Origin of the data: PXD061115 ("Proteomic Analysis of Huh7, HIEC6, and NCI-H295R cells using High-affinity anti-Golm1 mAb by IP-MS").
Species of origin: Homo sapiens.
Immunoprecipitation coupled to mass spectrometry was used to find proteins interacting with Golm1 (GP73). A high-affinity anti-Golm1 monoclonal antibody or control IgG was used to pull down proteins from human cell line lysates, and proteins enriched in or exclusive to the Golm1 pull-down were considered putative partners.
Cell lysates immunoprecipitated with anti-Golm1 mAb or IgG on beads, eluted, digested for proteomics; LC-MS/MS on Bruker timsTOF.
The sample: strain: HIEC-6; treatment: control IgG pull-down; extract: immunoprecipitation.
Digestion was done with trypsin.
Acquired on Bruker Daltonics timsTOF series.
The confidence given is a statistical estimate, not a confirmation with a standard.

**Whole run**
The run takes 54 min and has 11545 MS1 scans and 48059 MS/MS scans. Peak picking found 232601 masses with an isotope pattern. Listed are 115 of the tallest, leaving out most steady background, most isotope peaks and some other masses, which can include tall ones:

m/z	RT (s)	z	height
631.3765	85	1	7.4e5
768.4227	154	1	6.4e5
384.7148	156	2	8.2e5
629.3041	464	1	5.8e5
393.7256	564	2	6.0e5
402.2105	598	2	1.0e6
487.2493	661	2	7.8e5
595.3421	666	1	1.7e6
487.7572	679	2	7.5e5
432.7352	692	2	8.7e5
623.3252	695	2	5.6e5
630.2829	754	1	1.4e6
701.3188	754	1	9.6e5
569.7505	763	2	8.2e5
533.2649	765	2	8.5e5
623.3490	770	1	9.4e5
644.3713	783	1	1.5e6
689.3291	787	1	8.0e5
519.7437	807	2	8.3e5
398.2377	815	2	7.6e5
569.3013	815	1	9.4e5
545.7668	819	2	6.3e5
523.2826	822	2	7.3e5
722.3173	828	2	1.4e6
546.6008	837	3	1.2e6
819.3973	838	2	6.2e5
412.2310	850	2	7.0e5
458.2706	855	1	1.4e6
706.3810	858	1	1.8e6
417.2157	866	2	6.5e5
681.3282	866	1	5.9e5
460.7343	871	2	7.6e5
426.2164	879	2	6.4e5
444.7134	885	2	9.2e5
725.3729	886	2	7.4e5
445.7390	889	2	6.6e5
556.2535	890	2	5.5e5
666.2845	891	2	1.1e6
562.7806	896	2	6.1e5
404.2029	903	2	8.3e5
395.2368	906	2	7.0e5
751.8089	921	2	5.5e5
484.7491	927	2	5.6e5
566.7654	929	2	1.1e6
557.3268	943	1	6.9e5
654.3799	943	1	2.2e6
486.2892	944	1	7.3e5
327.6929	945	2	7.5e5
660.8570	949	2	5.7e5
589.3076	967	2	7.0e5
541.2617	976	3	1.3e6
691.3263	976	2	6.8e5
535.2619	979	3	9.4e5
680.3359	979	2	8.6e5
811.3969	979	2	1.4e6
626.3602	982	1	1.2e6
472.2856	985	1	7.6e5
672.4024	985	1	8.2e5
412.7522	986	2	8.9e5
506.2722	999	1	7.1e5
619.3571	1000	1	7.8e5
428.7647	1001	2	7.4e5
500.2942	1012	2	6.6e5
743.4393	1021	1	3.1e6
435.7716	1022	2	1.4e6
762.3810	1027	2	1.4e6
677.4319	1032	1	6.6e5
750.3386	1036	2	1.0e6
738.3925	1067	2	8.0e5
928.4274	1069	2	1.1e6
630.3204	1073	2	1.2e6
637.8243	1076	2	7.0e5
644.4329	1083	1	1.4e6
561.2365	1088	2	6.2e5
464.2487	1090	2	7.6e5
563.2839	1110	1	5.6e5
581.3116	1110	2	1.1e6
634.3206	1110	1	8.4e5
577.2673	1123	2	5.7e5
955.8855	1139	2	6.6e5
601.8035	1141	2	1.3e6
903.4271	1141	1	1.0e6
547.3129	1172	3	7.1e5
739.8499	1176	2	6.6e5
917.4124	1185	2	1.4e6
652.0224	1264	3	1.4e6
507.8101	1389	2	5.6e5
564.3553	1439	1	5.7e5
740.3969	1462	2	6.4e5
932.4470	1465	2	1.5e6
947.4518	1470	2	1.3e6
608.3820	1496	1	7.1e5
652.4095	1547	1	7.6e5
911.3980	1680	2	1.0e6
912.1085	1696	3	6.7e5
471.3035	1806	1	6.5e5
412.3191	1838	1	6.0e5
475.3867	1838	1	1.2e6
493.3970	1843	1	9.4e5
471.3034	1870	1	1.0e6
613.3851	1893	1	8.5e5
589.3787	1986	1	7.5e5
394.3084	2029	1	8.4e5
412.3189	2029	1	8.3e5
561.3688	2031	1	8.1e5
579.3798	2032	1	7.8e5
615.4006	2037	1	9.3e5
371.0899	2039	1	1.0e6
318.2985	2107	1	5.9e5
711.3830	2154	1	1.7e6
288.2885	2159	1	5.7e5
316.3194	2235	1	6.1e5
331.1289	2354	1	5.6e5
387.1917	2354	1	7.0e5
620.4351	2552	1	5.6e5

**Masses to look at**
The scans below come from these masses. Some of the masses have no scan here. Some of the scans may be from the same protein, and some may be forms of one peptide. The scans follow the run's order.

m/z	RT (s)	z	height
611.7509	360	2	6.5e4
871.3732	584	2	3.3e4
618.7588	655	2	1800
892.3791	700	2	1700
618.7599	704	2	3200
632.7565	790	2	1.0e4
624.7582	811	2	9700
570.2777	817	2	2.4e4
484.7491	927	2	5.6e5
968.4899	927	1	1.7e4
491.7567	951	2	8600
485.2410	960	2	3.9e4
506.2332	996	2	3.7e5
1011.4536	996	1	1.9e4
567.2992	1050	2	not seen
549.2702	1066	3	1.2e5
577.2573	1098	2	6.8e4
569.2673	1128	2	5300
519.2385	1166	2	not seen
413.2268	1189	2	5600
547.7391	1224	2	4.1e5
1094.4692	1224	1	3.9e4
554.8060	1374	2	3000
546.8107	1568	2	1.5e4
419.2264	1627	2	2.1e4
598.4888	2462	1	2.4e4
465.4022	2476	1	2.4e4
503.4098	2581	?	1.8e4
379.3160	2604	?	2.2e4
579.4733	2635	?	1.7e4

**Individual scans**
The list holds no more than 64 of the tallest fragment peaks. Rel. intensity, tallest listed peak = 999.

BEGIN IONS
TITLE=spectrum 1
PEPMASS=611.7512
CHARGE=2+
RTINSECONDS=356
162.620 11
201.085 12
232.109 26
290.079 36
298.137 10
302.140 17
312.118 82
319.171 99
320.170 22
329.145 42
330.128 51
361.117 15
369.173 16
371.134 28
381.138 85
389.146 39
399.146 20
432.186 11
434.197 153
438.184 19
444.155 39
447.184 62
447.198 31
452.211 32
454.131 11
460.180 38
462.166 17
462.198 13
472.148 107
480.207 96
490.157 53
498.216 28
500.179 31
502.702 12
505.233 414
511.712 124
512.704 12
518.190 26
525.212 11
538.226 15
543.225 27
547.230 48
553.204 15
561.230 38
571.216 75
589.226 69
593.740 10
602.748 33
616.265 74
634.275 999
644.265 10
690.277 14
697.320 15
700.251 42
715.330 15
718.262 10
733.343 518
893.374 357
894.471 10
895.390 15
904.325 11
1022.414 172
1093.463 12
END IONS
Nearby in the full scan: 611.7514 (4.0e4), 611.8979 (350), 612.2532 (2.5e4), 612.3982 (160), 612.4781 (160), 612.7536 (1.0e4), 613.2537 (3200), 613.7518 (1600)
Peptide: EAEC[+57.0215]VEADSGR
Match confidence: very high
Source protein: Keratin, type II cuticular Hb3 (KRT83, P78385) (or a close relative), a common contaminant
Annotated peaks: 201.085 (b2), 290.079 (internal EC[+57.0215]), 312.118 (b3-H2O), 319.171 (y3), 330.128 (b3), 361.117 (internal AEC[+57.0215]), 371.134 (internal EC[+57.0215]V-H2O), 389.146 (internal EC[+57.0215]V), 434.197 (y4), 438.184 (y8-H2O^2), 460.180 (internal AEC[+57.0215]V), 472.148 (b4-H2O), 490.157 (b4), 502.702 (y9-H2O^2), 505.233 (y5), 511.712 (y9^2), 518.190 (internal EC[+57.0215]VE), 538.226 (y10-H2O^2), 547.230 (y10^2), 561.230 (a5), 571.216 (b5-H2O), 589.226 (b5), 602.748 (precursor-H2O^2), 616.265 (y6-H2O), 634.275 (y6), 690.277 (a6), 700.251 (b6-H2O), 715.330 (y7-H2O), 718.262 (b6), 733.343 (y7), 893.374 (y8), 904.325 (b8), 1022.414 (y9)

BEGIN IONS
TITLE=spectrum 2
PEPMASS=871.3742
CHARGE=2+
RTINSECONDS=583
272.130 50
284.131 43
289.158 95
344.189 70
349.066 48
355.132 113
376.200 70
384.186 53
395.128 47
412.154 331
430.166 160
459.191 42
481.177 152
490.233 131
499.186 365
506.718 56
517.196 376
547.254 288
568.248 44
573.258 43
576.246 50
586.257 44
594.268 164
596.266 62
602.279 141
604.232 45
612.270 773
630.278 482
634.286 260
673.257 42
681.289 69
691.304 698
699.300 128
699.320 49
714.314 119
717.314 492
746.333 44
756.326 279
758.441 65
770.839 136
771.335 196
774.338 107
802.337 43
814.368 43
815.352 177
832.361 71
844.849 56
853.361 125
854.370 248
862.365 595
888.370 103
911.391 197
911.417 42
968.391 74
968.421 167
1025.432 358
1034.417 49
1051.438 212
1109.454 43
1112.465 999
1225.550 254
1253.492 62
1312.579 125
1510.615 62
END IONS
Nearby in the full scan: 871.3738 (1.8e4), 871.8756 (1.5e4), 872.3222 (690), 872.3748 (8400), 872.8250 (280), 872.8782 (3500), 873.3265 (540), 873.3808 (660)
Peptide: GGSGGGGSISGGGYGSGGGSGGR
Match confidence: very high
Source protein: Keratin, type II cytoskeletal 2 epidermal (KRT2, P35908) (or a close relative), a common contaminant
Annotated peaks: 272.130 (y3-NH3), 289.158 (y3), 355.132 (b6-H2O), 412.154 (b7-H2O), 430.166 (b7), 490.233 (y6), 499.186 (b8-H2O), 517.196 (b8), 547.254 (y7), 612.270 (b9-H2O), 630.278 (b9), 634.286 (y8), 691.304 (y9), 699.300 (b10-H2O), 717.314 (b10), 756.326 (b11-H2O), 770.839 (y20^2), 771.335 (y20^2 iso1), 774.338 (b11), 854.370 (y10), 862.365 (precursor-H2O^2), 888.370 (b13), 911.391 (y11), 968.421 (y12), 1025.432 (y13), 1051.438 (b14), 1112.465 (y14), 1225.550 (y15), 1312.579 (y16), 1510.615 (b21)

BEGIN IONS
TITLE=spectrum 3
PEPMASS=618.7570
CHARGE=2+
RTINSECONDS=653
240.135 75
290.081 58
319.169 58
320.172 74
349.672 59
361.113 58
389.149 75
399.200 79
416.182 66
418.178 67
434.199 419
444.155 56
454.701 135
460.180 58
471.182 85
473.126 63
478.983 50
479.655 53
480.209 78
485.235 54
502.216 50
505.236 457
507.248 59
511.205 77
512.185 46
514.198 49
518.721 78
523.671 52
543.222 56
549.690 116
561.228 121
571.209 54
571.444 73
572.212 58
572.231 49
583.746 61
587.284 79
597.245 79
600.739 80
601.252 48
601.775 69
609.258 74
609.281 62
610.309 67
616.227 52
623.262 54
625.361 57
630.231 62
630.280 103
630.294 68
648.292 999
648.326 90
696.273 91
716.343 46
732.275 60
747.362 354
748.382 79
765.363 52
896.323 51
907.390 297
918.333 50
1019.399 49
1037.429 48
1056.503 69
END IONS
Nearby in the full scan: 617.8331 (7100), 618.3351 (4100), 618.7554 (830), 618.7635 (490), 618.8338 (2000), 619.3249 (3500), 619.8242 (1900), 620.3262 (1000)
Relative to scan 1, the neutral mass is about 14.01 Da heavier. Shared peaks include scan 1's y3, y4 and y5. Moved by the same mass: that scan's b6 to 732.275, b8 to 918.333, y6 to 648.292, y7 to 747.362, y8 to 907.390.
Peptide: EAEC[+57.0215]VE[+14.0157]ADSGR
Match confidence: high
Source protein: Keratin, type II cuticular Hb3 (KRT83, P78385) (or a close relative), a common contaminant
Annotated peaks: 290.081 (internal EC[+57.0215]), 319.169 (y3), 389.149 (internal EC[+57.0215]V), 416.182 (y4-H2O), 434.199 (y4), 505.236 (y5), 518.721 (y9^2), 571.209 (b5-H2O), 630.280 (y6-H2O), 648.292 (y6), 732.275 (b6), 747.362 (y7), 907.390 (y8), 918.333 (b8), 1019.399 (y9-NH3)

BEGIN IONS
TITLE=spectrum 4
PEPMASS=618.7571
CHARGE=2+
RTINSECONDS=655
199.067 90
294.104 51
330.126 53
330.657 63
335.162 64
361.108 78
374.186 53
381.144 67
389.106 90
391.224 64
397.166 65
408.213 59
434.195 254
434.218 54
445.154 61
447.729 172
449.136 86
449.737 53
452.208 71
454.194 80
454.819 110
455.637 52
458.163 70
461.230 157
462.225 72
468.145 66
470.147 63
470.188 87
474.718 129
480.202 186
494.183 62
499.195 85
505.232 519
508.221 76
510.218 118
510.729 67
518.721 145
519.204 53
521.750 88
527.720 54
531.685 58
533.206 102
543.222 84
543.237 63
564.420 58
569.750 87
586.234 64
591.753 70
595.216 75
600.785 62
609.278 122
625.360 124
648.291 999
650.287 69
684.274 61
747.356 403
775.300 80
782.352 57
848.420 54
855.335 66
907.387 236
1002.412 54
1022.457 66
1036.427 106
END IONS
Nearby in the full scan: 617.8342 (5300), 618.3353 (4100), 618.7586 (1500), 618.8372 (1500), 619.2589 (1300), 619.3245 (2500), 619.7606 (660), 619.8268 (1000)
The same precursor as scan 3 and at about the same time. Shared peaks include that scan's y4, y5, y6, y7, y8 and y9^2.
Peptide: EAEC[+57.0215]VE[+14.0157]ADSGR
Match confidence: high
Source protein: Keratin, type II cuticular Hb3 (KRT83, P78385) (or a close relative), a common contaminant
Annotated peaks: 330.126 (b3), 374.186 (y7^2), 434.195 (y4), 454.194 (y8^2), 505.232 (y5), 518.721 (y9^2), 648.291 (y6), 747.356 (y7), 907.387 (y8), 1036.427 (y9)

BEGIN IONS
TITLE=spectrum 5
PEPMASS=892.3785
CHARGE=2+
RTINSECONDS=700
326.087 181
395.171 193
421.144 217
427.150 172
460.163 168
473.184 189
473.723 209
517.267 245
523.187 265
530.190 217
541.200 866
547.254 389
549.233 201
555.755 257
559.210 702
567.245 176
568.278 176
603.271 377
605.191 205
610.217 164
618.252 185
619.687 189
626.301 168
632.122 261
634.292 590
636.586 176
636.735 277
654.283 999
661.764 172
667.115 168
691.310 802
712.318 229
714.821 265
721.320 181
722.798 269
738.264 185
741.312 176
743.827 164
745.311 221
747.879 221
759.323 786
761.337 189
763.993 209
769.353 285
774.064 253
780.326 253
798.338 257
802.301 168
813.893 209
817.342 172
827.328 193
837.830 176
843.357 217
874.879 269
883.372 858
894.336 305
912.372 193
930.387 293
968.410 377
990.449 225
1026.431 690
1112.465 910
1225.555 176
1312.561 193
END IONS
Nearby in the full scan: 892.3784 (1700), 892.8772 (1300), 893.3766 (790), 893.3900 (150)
Peptide: [+42.0106]-GGSGGGGSISGGGYGSGGGSGGR
Match confidence: very low
Source protein: Keratin, type II cytoskeletal 2 epidermal (KRT2, P35908) (or a close relative), a common contaminant, if the peptide is right
Annotated peaks: 541.200 (b8-H2O), 547.254 (y7), 559.210 (b8), 634.292 (y8), 654.283 (b9-H2O), 691.310 (y9), 741.312 (b10-H2O), 759.323 (b10), 798.338 (b11-H2O), 883.372 (precursor-H2O^2), 912.372 (b13-H2O), 930.387 (b13), 968.410 (y12), 1112.465 (y14), 1225.555 (y15)

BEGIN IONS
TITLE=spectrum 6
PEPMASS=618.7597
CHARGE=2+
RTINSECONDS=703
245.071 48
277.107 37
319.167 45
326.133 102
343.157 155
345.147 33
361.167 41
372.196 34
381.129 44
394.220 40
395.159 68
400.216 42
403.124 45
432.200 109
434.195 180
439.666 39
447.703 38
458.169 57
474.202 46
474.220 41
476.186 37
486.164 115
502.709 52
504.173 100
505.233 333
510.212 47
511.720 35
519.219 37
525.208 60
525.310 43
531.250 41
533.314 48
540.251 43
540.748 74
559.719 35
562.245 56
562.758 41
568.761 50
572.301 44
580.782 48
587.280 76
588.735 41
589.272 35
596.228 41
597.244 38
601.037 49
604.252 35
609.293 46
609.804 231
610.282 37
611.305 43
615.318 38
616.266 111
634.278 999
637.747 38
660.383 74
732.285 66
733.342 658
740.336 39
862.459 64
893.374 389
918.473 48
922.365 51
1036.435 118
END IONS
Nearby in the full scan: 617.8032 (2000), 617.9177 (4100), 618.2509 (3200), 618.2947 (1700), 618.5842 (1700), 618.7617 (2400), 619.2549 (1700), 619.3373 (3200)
The same precursor as scan 4. A modification may sit on another residue here, which would move the fragments between the two sites. Shared peaks include scan 4's y4, y5 and y9.
Peptide: EAE[+14.0157]C[+57.0215]VEADSGR
Match confidence: moderate
Alternative assignments: E[+14.0157]AEC[+57.0215]VEADSGR - very low
Source protein: Keratin, type II cuticular Hb3 (KRT83, P78385) (or a close relative), a common contaminant
Annotated peaks for the leading candidate: 319.167 (y3), 326.133 (b3-H2O), 434.195 (y4), 474.202 (internal AE[+14.0157]C[+57.0215]V), 486.164 (b4-H2O), 504.173 (b4), 505.233 (y5), 510.212 (y9-NH3^2), 616.266 (y6-H2O), 634.278 (y6), 732.285 (b6), 733.342 (y7), 893.374 (y8), 1036.435 (y9)

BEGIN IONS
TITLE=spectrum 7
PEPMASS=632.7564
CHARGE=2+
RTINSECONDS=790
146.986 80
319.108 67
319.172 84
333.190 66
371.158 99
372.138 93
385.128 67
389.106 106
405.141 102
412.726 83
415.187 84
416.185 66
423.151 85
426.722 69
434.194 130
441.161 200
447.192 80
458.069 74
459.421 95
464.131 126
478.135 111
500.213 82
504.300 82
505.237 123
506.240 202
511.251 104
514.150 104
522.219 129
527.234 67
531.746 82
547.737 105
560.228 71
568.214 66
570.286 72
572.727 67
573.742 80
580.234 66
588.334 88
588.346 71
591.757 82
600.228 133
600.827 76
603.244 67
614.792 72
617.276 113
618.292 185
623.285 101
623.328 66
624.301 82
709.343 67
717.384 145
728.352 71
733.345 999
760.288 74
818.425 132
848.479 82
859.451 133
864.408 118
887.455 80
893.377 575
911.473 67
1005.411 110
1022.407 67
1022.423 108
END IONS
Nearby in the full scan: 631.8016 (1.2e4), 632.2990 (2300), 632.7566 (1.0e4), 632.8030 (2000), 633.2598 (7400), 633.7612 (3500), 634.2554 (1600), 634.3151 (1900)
Compared with scan 1, the neutral mass is about 42.01 Da heavier. The peaks in common include that scan's y3, y4, y5, y7, y8 and y9. Moved by the same mass: that scan's b3 to 372.138, b6 to 760.288.
Peptide: [+42.0106]-EAEC[+57.0215]VEADSGR
Match confidence: high
Source protein: Keratin, type II cuticular Hb3 (KRT83, P78385) (or a close relative), a common contaminant
Annotated peaks: 319.172 (y3), 372.138 (b3), 416.185 (y4-H2O), 434.194 (y4), 447.192 (y8^2), 505.237 (y5), 733.345 (y7), 760.288 (b6), 893.377 (y8), 1022.423 (y9)

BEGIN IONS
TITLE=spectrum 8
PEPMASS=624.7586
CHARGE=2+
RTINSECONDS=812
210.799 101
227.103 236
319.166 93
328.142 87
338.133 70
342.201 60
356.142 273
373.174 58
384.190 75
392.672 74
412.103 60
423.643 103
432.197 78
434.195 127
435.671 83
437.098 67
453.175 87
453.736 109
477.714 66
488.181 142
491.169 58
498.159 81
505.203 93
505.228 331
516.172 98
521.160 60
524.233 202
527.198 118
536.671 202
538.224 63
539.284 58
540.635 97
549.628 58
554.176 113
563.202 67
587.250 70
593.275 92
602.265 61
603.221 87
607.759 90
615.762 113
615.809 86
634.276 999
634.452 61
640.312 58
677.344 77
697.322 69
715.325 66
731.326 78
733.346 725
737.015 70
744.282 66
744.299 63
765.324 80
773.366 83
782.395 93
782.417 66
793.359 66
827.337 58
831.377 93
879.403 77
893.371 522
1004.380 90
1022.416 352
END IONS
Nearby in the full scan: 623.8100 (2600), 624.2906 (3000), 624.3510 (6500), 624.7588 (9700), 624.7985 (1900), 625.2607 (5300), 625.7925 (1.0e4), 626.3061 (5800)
Against scan 1, this peptide measures about 26.01 Da heavier. Shared peaks include scan 1's y3, y4, y5, y6, y7, y8 and y9. Shifted by that mass: scan 1's b2 to 227.103, b3 to 356.142, b4 to 516.172, b6 to 744.282.
Peptide: [+26.0157]-EAEC[+57.0215]VEADSGR
Match confidence: high
Source protein: Keratin, type II cuticular Hb3 (KRT83, P78385) (or a close relative), a common contaminant
Annotated peaks: 227.103 (b2), 319.166 (y3), 338.133 (b3-H2O), 356.142 (b3), 434.195 (y4), 488.181 (a4), 498.159 (b4-H2O), 505.228 (y5), 516.172 (b4), 538.224 (y10-H2O^2), 634.276 (y6), 715.325 (y7-H2O), 733.346 (y7), 744.282 (b6), 893.371 (y8), 1022.416 (y9)

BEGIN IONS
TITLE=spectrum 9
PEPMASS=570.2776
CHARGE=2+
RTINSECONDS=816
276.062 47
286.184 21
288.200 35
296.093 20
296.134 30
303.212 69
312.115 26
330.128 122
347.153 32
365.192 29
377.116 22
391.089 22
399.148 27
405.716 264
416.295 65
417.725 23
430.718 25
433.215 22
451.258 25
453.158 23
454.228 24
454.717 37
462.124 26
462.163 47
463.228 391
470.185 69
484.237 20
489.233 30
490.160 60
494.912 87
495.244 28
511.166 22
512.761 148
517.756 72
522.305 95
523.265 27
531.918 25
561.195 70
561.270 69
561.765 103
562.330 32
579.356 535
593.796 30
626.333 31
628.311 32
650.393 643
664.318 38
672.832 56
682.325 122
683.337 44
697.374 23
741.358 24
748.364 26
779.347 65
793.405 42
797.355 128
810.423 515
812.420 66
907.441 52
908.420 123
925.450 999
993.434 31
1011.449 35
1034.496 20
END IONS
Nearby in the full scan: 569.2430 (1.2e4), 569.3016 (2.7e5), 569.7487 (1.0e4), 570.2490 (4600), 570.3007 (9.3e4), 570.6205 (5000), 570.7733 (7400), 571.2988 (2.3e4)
Peptide: DVDC[+57.0215]AYLRK
Match confidence: very high
Source protein: Keratin, type II cuticular Hb3 (KRT83, P78385) (or a close relative), a common contaminant
Annotated peaks: 276.062 (internal DC[+57.0215]), 286.184 (y2-NH3), 303.212 (y2), 312.115 (b3-H2O), 330.128 (b3), 405.716 (y6^2), 416.295 (y3), 454.228 (y7-H2O^2), 454.717 (y7-NH3^2), 462.163 (a4), 463.228 (y7^2), 490.160 (b4), 512.761 (y8^2), 561.195 (b5), 561.270 (precursor-H2O^2), 561.765 (precursor-NH3^2), 562.330 (y4-NH3), 579.356 (y4), 650.393 (y5), 810.423 (y6), 907.441 (y7-H2O), 908.420 (y7-NH3), 925.450 (y7), 993.434 (b8)
Further peaks fit a co-eluting peptide: VQHASPAGTYAHTVNR (3+, m/z 570.28): 365.192 (b3), 626.333 (y5), 697.374 (y6), 748.364 (b8)

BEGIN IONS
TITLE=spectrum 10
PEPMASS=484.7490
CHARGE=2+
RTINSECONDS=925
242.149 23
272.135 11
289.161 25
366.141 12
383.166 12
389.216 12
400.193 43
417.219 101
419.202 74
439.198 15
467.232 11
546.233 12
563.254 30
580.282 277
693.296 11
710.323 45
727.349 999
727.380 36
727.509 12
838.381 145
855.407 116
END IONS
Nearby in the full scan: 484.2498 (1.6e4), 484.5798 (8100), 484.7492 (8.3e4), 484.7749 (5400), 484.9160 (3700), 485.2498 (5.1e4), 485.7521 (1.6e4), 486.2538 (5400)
Peptide: LQFYQNR
Match confidence: very high
Source protein: Keratin, type II cuticular Hb3 (KRT83, P78385) (or a close relative), a common contaminant
Annotated peaks: 242.149 (b2), 272.135 (y2-NH3), 289.161 (y2), 389.216 (b3), 400.193 (y3-NH3), 417.219 (y3), 439.198 (internal QFY), 563.254 (y4-NH3), 580.282 (y4), 710.323 (y5-NH3), 727.349 (y5), 838.381 (y6-NH3), 855.407 (y6)

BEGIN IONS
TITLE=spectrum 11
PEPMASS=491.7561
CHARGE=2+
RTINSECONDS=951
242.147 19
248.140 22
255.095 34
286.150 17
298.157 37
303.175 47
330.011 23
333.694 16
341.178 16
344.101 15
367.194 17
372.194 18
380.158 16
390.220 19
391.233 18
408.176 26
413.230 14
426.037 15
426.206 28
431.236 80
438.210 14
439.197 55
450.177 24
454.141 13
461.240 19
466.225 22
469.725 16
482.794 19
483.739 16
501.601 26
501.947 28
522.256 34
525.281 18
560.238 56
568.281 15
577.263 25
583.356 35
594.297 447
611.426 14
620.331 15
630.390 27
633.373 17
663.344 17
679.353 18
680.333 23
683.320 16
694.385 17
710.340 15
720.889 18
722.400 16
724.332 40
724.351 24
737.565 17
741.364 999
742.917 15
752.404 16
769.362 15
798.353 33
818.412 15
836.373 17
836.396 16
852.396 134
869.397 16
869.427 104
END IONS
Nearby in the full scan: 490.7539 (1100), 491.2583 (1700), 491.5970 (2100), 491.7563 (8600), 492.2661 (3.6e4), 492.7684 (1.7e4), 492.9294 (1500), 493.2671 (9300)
Against scan 10, the neutral mass is about 14.01 Da heavier. Recurring here: that scan's b2. Moved by the same mass: scan 10's y2 to 303.175, y3 to 431.236, y4 to 594.297, y5 to 741.364, y6 to 869.427.
Peptide: LQFYQNR[+14.0157]
Match confidence: high
Source protein: Keratin, type II cuticular Hb3 (KRT83, P78385) (or a close relative), a common contaminant
Annotated peaks: 242.147 (b2), 286.150 (y2-NH3), 303.175 (y2), 372.194 (b3-NH3), 431.236 (y3), 439.197 (internal QFY), 577.263 (y4-NH3), 594.297 (y4), 680.333 (b5), 724.332 (y5-NH3), 741.364 (y5), 852.396 (y6-NH3), 869.427 (y6)

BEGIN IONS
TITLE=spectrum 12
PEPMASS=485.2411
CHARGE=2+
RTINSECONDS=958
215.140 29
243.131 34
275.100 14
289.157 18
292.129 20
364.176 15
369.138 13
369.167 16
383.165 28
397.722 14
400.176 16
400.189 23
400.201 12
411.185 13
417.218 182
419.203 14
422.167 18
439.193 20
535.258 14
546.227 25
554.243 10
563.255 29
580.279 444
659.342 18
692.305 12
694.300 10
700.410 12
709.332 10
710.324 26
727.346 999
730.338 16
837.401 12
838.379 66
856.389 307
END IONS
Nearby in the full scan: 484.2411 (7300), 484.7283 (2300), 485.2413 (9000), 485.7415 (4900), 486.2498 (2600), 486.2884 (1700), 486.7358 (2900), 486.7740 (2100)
Against scan 10, the neutral mass is about 0.98 Da heavier. The peaks in common include that scan's y2, y3, y4 and y5. Moved by the same mass: that scan's b2 to 243.131, y6 to 856.389.
Peptide: LQ[+0.9840]FYQNR
Match confidence: very high
Source protein: Keratin, type II cuticular Hb3 (KRT83, P78385) (or a close relative), a common contaminant
Annotated peaks: 215.140 (a2), 243.131 (b2), 289.157 (y2), 292.129 (internal YQ), 364.176 (y5^2), 400.189 (y3-NH3), 417.218 (y3), 439.193 (internal FYQ), 563.255 (y4-NH3), 580.279 (y4), 710.324 (y5-NH3), 727.346 (y5), 856.389 (y6)

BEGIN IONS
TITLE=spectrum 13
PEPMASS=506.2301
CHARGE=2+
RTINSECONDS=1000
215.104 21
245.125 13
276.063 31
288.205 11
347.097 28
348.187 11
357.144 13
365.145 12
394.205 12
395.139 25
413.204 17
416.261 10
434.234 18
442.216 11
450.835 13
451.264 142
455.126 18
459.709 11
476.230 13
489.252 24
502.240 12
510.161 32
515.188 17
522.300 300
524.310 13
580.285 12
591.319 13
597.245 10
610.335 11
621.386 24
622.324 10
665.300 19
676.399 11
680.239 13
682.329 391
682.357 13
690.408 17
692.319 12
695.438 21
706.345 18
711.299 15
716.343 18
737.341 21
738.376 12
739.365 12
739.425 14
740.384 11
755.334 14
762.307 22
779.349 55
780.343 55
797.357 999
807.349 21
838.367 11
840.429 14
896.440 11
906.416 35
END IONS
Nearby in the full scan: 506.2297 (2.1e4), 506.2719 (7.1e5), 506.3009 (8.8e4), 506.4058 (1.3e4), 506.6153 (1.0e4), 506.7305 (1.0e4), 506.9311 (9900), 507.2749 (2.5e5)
Against scan 9, the neutral mass is about 128.10 Da lighter. Shifted by that mass: that scan's y3 to 288.205 (y2 here), y4 to 451.264 (y3 here), y5 to 522.300 (y4 here), y6 to 682.329 (y5 here), y7 to 797.357 (y6 here).
Peptide: DVDC[+57.0215]AYLR
Match confidence: very high
Source protein: Keratin, type II cuticular Hb3 (KRT83, P78385) (or a close relative), a common contaminant
Annotated peaks: 215.104 (b2), 276.063 (internal DC[+57.0215]), 288.205 (y2), 347.097 (internal DC[+57.0215]A), 348.187 (internal AYL), 395.139 (internal C[+57.0215]AY), 434.234 (y3-NH3), 451.264 (y3), 510.161 (internal DC[+57.0215]AY), 522.300 (y4), 665.300 (y5-NH3), 682.329 (y5), 779.349 (y6-H2O), 797.357 (y6)

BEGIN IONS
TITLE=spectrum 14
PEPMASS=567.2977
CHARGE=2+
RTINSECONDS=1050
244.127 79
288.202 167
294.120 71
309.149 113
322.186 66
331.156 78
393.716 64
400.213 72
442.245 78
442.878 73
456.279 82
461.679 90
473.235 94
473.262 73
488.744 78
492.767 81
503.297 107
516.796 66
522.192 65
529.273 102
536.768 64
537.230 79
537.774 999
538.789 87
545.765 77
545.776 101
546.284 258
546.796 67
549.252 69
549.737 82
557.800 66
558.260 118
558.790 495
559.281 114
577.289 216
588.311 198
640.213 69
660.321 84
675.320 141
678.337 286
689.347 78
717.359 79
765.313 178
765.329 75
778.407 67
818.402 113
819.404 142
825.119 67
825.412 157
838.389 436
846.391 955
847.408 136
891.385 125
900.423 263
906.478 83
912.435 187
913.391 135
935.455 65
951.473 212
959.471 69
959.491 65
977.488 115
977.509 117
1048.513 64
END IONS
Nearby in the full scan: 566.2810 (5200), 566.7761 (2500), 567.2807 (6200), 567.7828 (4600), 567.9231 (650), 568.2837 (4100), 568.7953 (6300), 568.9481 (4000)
Peptide: [+26.0157]-RLYEEEIR
Match confidence: high
Source protein: Keratin, type II cuticular Hb3 (KRT83, P78385) (or a close relative), a common contaminant
Annotated peaks: 288.202 (y2), 400.213 (y3-NH3), 442.245 (b3-NH3), 546.284 (y4), 558.790 (precursor-NH3^2), 588.311 (b4), 675.320 (y5), 717.359 (b5), 818.402 (a6), 838.389 (y6), 846.391 (b6), 951.473 (y7), 959.491 (b7)

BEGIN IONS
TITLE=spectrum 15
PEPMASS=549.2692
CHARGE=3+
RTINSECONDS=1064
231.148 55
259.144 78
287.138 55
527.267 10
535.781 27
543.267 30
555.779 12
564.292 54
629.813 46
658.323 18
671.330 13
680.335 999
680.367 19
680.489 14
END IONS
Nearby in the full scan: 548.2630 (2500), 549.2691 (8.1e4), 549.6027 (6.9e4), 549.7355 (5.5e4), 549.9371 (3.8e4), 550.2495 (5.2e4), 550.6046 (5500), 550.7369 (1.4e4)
Peptide: unknown

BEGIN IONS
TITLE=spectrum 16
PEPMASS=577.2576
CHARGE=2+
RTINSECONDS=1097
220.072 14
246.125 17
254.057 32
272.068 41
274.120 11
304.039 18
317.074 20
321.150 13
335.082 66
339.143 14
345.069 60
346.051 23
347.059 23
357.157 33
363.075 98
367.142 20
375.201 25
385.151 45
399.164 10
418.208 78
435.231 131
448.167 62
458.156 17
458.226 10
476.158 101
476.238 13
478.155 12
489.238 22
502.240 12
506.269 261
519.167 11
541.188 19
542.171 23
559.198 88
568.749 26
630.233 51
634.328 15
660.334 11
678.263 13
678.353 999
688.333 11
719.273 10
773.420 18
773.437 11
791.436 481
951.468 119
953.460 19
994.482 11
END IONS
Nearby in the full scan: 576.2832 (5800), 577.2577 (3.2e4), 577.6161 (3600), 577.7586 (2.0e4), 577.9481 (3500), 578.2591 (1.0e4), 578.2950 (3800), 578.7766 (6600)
Peptide: [+42.0106]-C[+57.0215]C[+57.0215]ITAAPYR
Match confidence: high
Source protein: Keratin, type II cuticular Hb3 (KRT83, P78385) (or a close relative), a common contaminant
Annotated peaks: 246.125 (internal C[+57.0215]I-CO), 274.120 (internal C[+57.0215]I), 321.150 (y2-NH3), 335.082 (a2), 345.069 (b2-H2O), 363.075 (b2), 418.208 (y3-NH3), 435.231 (y3), 448.167 (a3), 458.156 (b3-H2O), 476.158 (b3), 476.238 (y8^2), 489.238 (y4-NH3), 506.269 (y4), 559.198 (b4-H2O), 568.749 (precursor-NH3^2), 630.233 (b5-H2O), 660.334 (y6-H2O), 678.353 (y6), 719.273 (b6), 773.437 (y7-H2O), 791.436 (y7), 951.468 (y8)

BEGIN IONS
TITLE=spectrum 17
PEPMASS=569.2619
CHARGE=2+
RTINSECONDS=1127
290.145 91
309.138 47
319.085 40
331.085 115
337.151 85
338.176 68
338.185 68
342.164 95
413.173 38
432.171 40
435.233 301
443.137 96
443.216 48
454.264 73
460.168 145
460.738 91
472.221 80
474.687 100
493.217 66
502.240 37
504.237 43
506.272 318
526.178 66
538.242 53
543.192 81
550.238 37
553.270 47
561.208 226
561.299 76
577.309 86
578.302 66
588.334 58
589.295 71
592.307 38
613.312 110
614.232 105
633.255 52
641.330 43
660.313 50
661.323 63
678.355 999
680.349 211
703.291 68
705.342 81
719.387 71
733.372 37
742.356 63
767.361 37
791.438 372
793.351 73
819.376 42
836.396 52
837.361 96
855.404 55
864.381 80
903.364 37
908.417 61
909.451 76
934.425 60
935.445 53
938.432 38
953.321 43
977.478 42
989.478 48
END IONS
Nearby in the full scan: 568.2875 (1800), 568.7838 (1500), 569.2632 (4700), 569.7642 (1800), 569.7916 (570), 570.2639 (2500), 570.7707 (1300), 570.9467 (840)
Relative to scan 16, this peptide measures about 15.99 Da lighter. Shared peaks include scan 16's y3, y4, y6 and y7. Moved by the same mass: scan 16's b3 to 460.168, b6 to 703.291.
Peptide: [+26.0157]-C[+57.0215]C[+57.0215]ITAAPYR
Match confidence: high
Source protein: Keratin, type II cuticular Hb3 (KRT83, P78385) (or a close relative), a common contaminant
Annotated peaks: 319.085 (a2), 338.185 (y2), 432.171 (a3), 435.233 (y3), 460.168 (b3), 506.272 (y4), 561.208 (b4), 577.309 (y5), 661.323 (y6-NH3), 678.355 (y6), 703.291 (b6), 791.438 (y7)

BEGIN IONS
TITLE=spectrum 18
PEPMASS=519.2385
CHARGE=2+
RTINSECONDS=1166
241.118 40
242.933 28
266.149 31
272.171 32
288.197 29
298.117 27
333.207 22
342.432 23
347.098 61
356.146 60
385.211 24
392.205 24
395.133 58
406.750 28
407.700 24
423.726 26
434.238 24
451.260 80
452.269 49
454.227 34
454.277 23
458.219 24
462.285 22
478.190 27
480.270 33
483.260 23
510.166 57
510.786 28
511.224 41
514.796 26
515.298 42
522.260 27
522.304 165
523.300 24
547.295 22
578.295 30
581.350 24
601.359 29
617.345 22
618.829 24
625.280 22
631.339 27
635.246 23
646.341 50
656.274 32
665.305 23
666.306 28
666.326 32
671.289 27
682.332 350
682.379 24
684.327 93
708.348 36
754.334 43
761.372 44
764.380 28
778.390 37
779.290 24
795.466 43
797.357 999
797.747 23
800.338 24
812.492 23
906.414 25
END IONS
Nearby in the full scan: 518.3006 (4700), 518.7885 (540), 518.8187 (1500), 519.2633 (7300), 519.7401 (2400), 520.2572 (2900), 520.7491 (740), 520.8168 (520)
Relative to scan 13, this peptide measures about 26.02 Da heavier. The peaks in common include that scan's y3, y4, y5 and y6. Moved by the same mass: scan 13's b2 to 241.118.
Peptide: [+26.0157]-DVDC[+57.0215]AYLR
Match confidence: high
Source protein: Keratin, type II cuticular Hb3 (KRT83, P78385) (or a close relative), a common contaminant
Annotated peaks: 241.118 (b2), 356.146 (b3), 434.238 (y3-NH3), 451.260 (y3), 510.166 (internal DC[+57.0215]AY), 522.304 (y4), 665.305 (y5-NH3), 682.332 (y5), 797.357 (y6)

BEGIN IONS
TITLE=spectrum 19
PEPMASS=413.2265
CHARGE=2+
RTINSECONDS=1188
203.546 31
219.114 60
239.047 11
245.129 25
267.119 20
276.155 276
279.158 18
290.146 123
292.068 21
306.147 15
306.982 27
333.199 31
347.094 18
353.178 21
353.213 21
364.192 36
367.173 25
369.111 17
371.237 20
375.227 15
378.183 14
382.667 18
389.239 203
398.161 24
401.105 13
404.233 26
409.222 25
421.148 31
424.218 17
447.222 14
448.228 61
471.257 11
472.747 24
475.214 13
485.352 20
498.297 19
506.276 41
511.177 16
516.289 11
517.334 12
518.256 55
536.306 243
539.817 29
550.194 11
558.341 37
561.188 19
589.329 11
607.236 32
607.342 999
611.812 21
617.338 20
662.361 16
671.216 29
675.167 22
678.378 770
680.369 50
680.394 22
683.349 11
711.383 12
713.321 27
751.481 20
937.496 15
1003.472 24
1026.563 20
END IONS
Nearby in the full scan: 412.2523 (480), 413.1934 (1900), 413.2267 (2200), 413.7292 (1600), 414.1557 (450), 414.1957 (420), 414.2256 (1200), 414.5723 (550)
Peptide: no peptide assigned

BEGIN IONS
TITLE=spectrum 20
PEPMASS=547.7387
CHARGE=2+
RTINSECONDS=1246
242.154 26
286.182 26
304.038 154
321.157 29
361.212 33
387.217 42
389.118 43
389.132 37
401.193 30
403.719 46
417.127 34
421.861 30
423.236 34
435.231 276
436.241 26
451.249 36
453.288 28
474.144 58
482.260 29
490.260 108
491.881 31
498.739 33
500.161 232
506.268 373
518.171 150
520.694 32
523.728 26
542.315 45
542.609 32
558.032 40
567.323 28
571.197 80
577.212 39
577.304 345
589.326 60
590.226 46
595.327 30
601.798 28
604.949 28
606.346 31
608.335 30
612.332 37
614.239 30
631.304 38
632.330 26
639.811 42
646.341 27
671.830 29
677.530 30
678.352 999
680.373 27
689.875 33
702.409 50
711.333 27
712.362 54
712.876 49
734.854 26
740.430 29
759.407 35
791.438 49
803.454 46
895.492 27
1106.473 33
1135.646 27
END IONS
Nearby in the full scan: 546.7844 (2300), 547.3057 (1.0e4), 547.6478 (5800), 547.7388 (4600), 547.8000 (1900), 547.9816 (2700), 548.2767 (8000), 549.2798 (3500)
Against scan 17, the neutral mass is about 43.05 Da lighter. The peaks in common include scan 17's y3, y4, y5, y6 and y7. Moved by the same mass: that scan's b3 to 417.127, b4 to 518.171.
Peptide: C[+39.9949]C[+57.0215]ITAAPYR
Match confidence: high
Source protein: Keratin, type II cuticular Hb3 (KRT83, P78385) (or a close relative), a common contaminant
Annotated peaks: 304.038 (b2), 321.157 (y2-NH3), 387.217 (y7-H2O^2), 389.132 (a3), 417.127 (b3), 435.231 (y3), 500.161 (b4-H2O), 506.268 (y4), 518.171 (b4), 571.197 (b5-H2O), 577.304 (y5), 678.352 (y6), 791.438 (y7)

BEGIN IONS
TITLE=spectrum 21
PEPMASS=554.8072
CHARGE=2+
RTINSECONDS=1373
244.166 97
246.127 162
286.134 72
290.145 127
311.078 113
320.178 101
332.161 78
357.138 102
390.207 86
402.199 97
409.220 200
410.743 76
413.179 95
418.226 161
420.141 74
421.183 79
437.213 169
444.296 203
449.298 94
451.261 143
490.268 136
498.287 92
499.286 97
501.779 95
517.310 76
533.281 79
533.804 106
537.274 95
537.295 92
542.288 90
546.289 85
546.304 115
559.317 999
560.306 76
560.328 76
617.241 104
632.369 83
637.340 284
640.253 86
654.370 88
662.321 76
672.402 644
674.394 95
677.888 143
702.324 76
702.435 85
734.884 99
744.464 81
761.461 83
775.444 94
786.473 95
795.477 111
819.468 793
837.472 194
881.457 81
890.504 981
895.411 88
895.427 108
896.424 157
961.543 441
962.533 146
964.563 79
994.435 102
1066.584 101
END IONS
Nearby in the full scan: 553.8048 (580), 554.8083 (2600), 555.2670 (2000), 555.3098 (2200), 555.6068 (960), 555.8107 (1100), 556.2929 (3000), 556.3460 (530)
Peptide: FAAFIDK[+42.0106]VR
Match confidence: high
Source protein: Keratin, type II cuticular Hb3 (KRT83, P78385) (or a close relative), a common contaminant
Annotated peaks: 290.145 (b3), 409.220 (a4), 437.213 (b4), 444.296 (y3), 498.287 (internal IDK[+42.0106]V), 542.288 (y4-NH3), 546.289 (precursor-NH3^2), 559.317 (y4), 672.402 (y5), 819.468 (y6), 890.504 (y7), 961.543 (y8)

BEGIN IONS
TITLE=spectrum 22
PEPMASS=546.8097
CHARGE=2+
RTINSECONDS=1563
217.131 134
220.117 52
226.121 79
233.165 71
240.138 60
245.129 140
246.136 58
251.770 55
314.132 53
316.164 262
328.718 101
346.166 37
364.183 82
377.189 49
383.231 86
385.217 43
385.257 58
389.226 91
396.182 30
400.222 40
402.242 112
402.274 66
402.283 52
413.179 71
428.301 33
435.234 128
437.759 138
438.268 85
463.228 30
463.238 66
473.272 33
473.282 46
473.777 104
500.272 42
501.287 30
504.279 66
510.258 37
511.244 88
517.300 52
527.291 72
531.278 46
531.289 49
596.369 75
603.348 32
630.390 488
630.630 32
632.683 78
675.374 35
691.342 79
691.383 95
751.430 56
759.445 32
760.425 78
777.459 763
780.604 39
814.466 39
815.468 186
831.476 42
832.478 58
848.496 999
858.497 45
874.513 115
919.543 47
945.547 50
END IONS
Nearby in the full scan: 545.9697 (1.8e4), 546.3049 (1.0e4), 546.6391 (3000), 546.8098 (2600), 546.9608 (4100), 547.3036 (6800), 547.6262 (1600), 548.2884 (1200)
Peptide: [+26.0157]-FAAFIDKVR
Match confidence: low
Source protein: Keratin, type II cuticular Hb3 (KRT83, P78385) (or a close relative), a common contaminant, if the peptide is right
Annotated peaks: 217.131 (a2), 245.129 (b2), 316.164 (b3), 385.257 (y3-NH3), 402.283 (y3), 435.234 (a4), 463.238 (b4), 504.279 (internal FIDK), 517.300 (y4), 630.390 (y5), 691.342 (b6), 759.445 (y6-H2O), 760.425 (y6-NH3), 777.459 (y6), 831.476 (y7-NH3), 848.496 (y7), 919.543 (y8)

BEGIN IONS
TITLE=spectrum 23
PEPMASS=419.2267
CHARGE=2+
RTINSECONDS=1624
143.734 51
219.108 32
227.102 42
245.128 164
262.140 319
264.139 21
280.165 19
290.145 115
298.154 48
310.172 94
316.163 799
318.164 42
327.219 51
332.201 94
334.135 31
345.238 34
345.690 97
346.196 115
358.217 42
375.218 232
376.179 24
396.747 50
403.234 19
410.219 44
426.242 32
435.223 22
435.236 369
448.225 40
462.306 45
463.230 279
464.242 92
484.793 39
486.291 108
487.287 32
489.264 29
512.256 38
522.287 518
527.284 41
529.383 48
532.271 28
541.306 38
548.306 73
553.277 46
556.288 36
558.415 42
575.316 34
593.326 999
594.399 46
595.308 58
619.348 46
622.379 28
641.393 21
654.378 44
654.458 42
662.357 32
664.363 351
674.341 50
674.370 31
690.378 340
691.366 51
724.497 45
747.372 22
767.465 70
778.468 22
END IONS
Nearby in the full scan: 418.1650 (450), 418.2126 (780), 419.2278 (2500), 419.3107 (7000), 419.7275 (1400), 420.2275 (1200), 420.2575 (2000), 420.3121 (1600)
Peptide: [+26.0157]-FAAFIDK
Match confidence: high
Source protein: Keratin, type II cuticular Hb3 (KRT83, P78385) (or a close relative), a common contaminant
Annotated peaks: 245.128 (b2), 262.140 (y2), 290.145 (internal AAF), 298.154 (b3-H2O), 316.163 (b3), 375.218 (y3), 403.234 (internal AAFI), 410.219 (precursor-H2O^2), 435.236 (a4), 463.230 (b4), 522.287 (y4), 575.316 (y5-H2O), 593.326 (y5), 664.363 (y6)

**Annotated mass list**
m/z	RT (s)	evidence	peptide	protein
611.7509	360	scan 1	EAEC[+57.0215]VEADSGR	KRT83 (or a close relative), a contaminant
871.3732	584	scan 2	GGSGGGGSISGGGYGSGGGSGGR	KRT2 (or a close relative), a contaminant
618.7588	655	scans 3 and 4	EAEC[+57.0215]VE[+14.0157]ADSGR	KRT83 (or a close relative), a contaminant
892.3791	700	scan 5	[+42.0106]-GGSGGGGSISGGGYGSGGGSGGR (only a guess)	KRT2 (or a close relative), a contaminant, if the peptide is right
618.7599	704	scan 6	EAE[+14.0157]C[+57.0215]VEADSGR (site uncertain)	KRT83 (or a close relative), a contaminant
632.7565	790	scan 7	[+42.0106]-EAEC[+57.0215]VEADSGR	KRT83 (or a close relative), a contaminant
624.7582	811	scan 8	[+26.0157]-EAEC[+57.0215]VEADSGR	KRT83 (or a close relative), a contaminant
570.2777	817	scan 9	DVDC[+57.0215]AYLRK	KRT83 (or a close relative), a contaminant
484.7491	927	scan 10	LQFYQNR	KRT83 (or a close relative), a contaminant
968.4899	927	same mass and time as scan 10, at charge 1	LQFYQNR	KRT83 (or a close relative), a contaminant
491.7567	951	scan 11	LQFYQNR[+14.0157]	KRT83 (or a close relative), a contaminant
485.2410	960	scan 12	LQ[+0.9840]FYQNR	KRT83 (or a close relative), a contaminant
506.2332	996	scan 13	DVDC[+57.0215]AYLR	KRT83 (or a close relative), a contaminant
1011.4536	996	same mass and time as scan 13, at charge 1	DVDC[+57.0215]AYLR	KRT83 (or a close relative), a contaminant
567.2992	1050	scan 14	[+26.0157]-RLYEEEIR	KRT83 (or a close relative), a contaminant
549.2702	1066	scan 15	unknown	-
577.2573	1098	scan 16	[+42.0106]-C[+57.0215]C[+57.0215]ITAAPYR	KRT83 (or a close relative), a contaminant
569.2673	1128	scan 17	[+26.0157]-C[+57.0215]C[+57.0215]ITAAPYR	KRT83 (or a close relative), a contaminant
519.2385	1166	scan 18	[+26.0157]-DVDC[+57.0215]AYLR	KRT83 (or a close relative), a contaminant
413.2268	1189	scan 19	unknown	-
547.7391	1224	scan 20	C[+39.9949]C[+57.0215]ITAAPYR	KRT83 (or a close relative), a contaminant
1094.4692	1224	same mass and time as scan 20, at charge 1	C[+39.9949]C[+57.0215]ITAAPYR	KRT83 (or a close relative), a contaminant
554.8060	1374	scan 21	FAAFIDK[+42.0106]VR	KRT83 (or a close relative), a contaminant
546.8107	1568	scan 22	[+26.0157]-FAAFIDKVR (only a guess)	KRT83 (or a close relative), a contaminant, if the peptide is right
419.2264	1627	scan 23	[+26.0157]-FAAFIDK	KRT83 (or a close relative), a contaminant
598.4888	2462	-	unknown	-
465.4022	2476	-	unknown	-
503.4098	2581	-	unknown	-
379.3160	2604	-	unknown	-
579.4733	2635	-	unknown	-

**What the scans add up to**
- Scans 1, 3, 4, 6, 7, 8, 9, 10, 11, 12, 13, 14, 16, 17, 18, 20, 21 and 23: 8 peptides of Keratin, type II cuticular Hb3 (KRT83, P78385), a common contaminant. These scans cover residues 30-38, 122-130, 143-149, 170-180, 219-227 and 246-253 of its 493 residues. Each could also come from a close relative. Scan 22 may belong here too.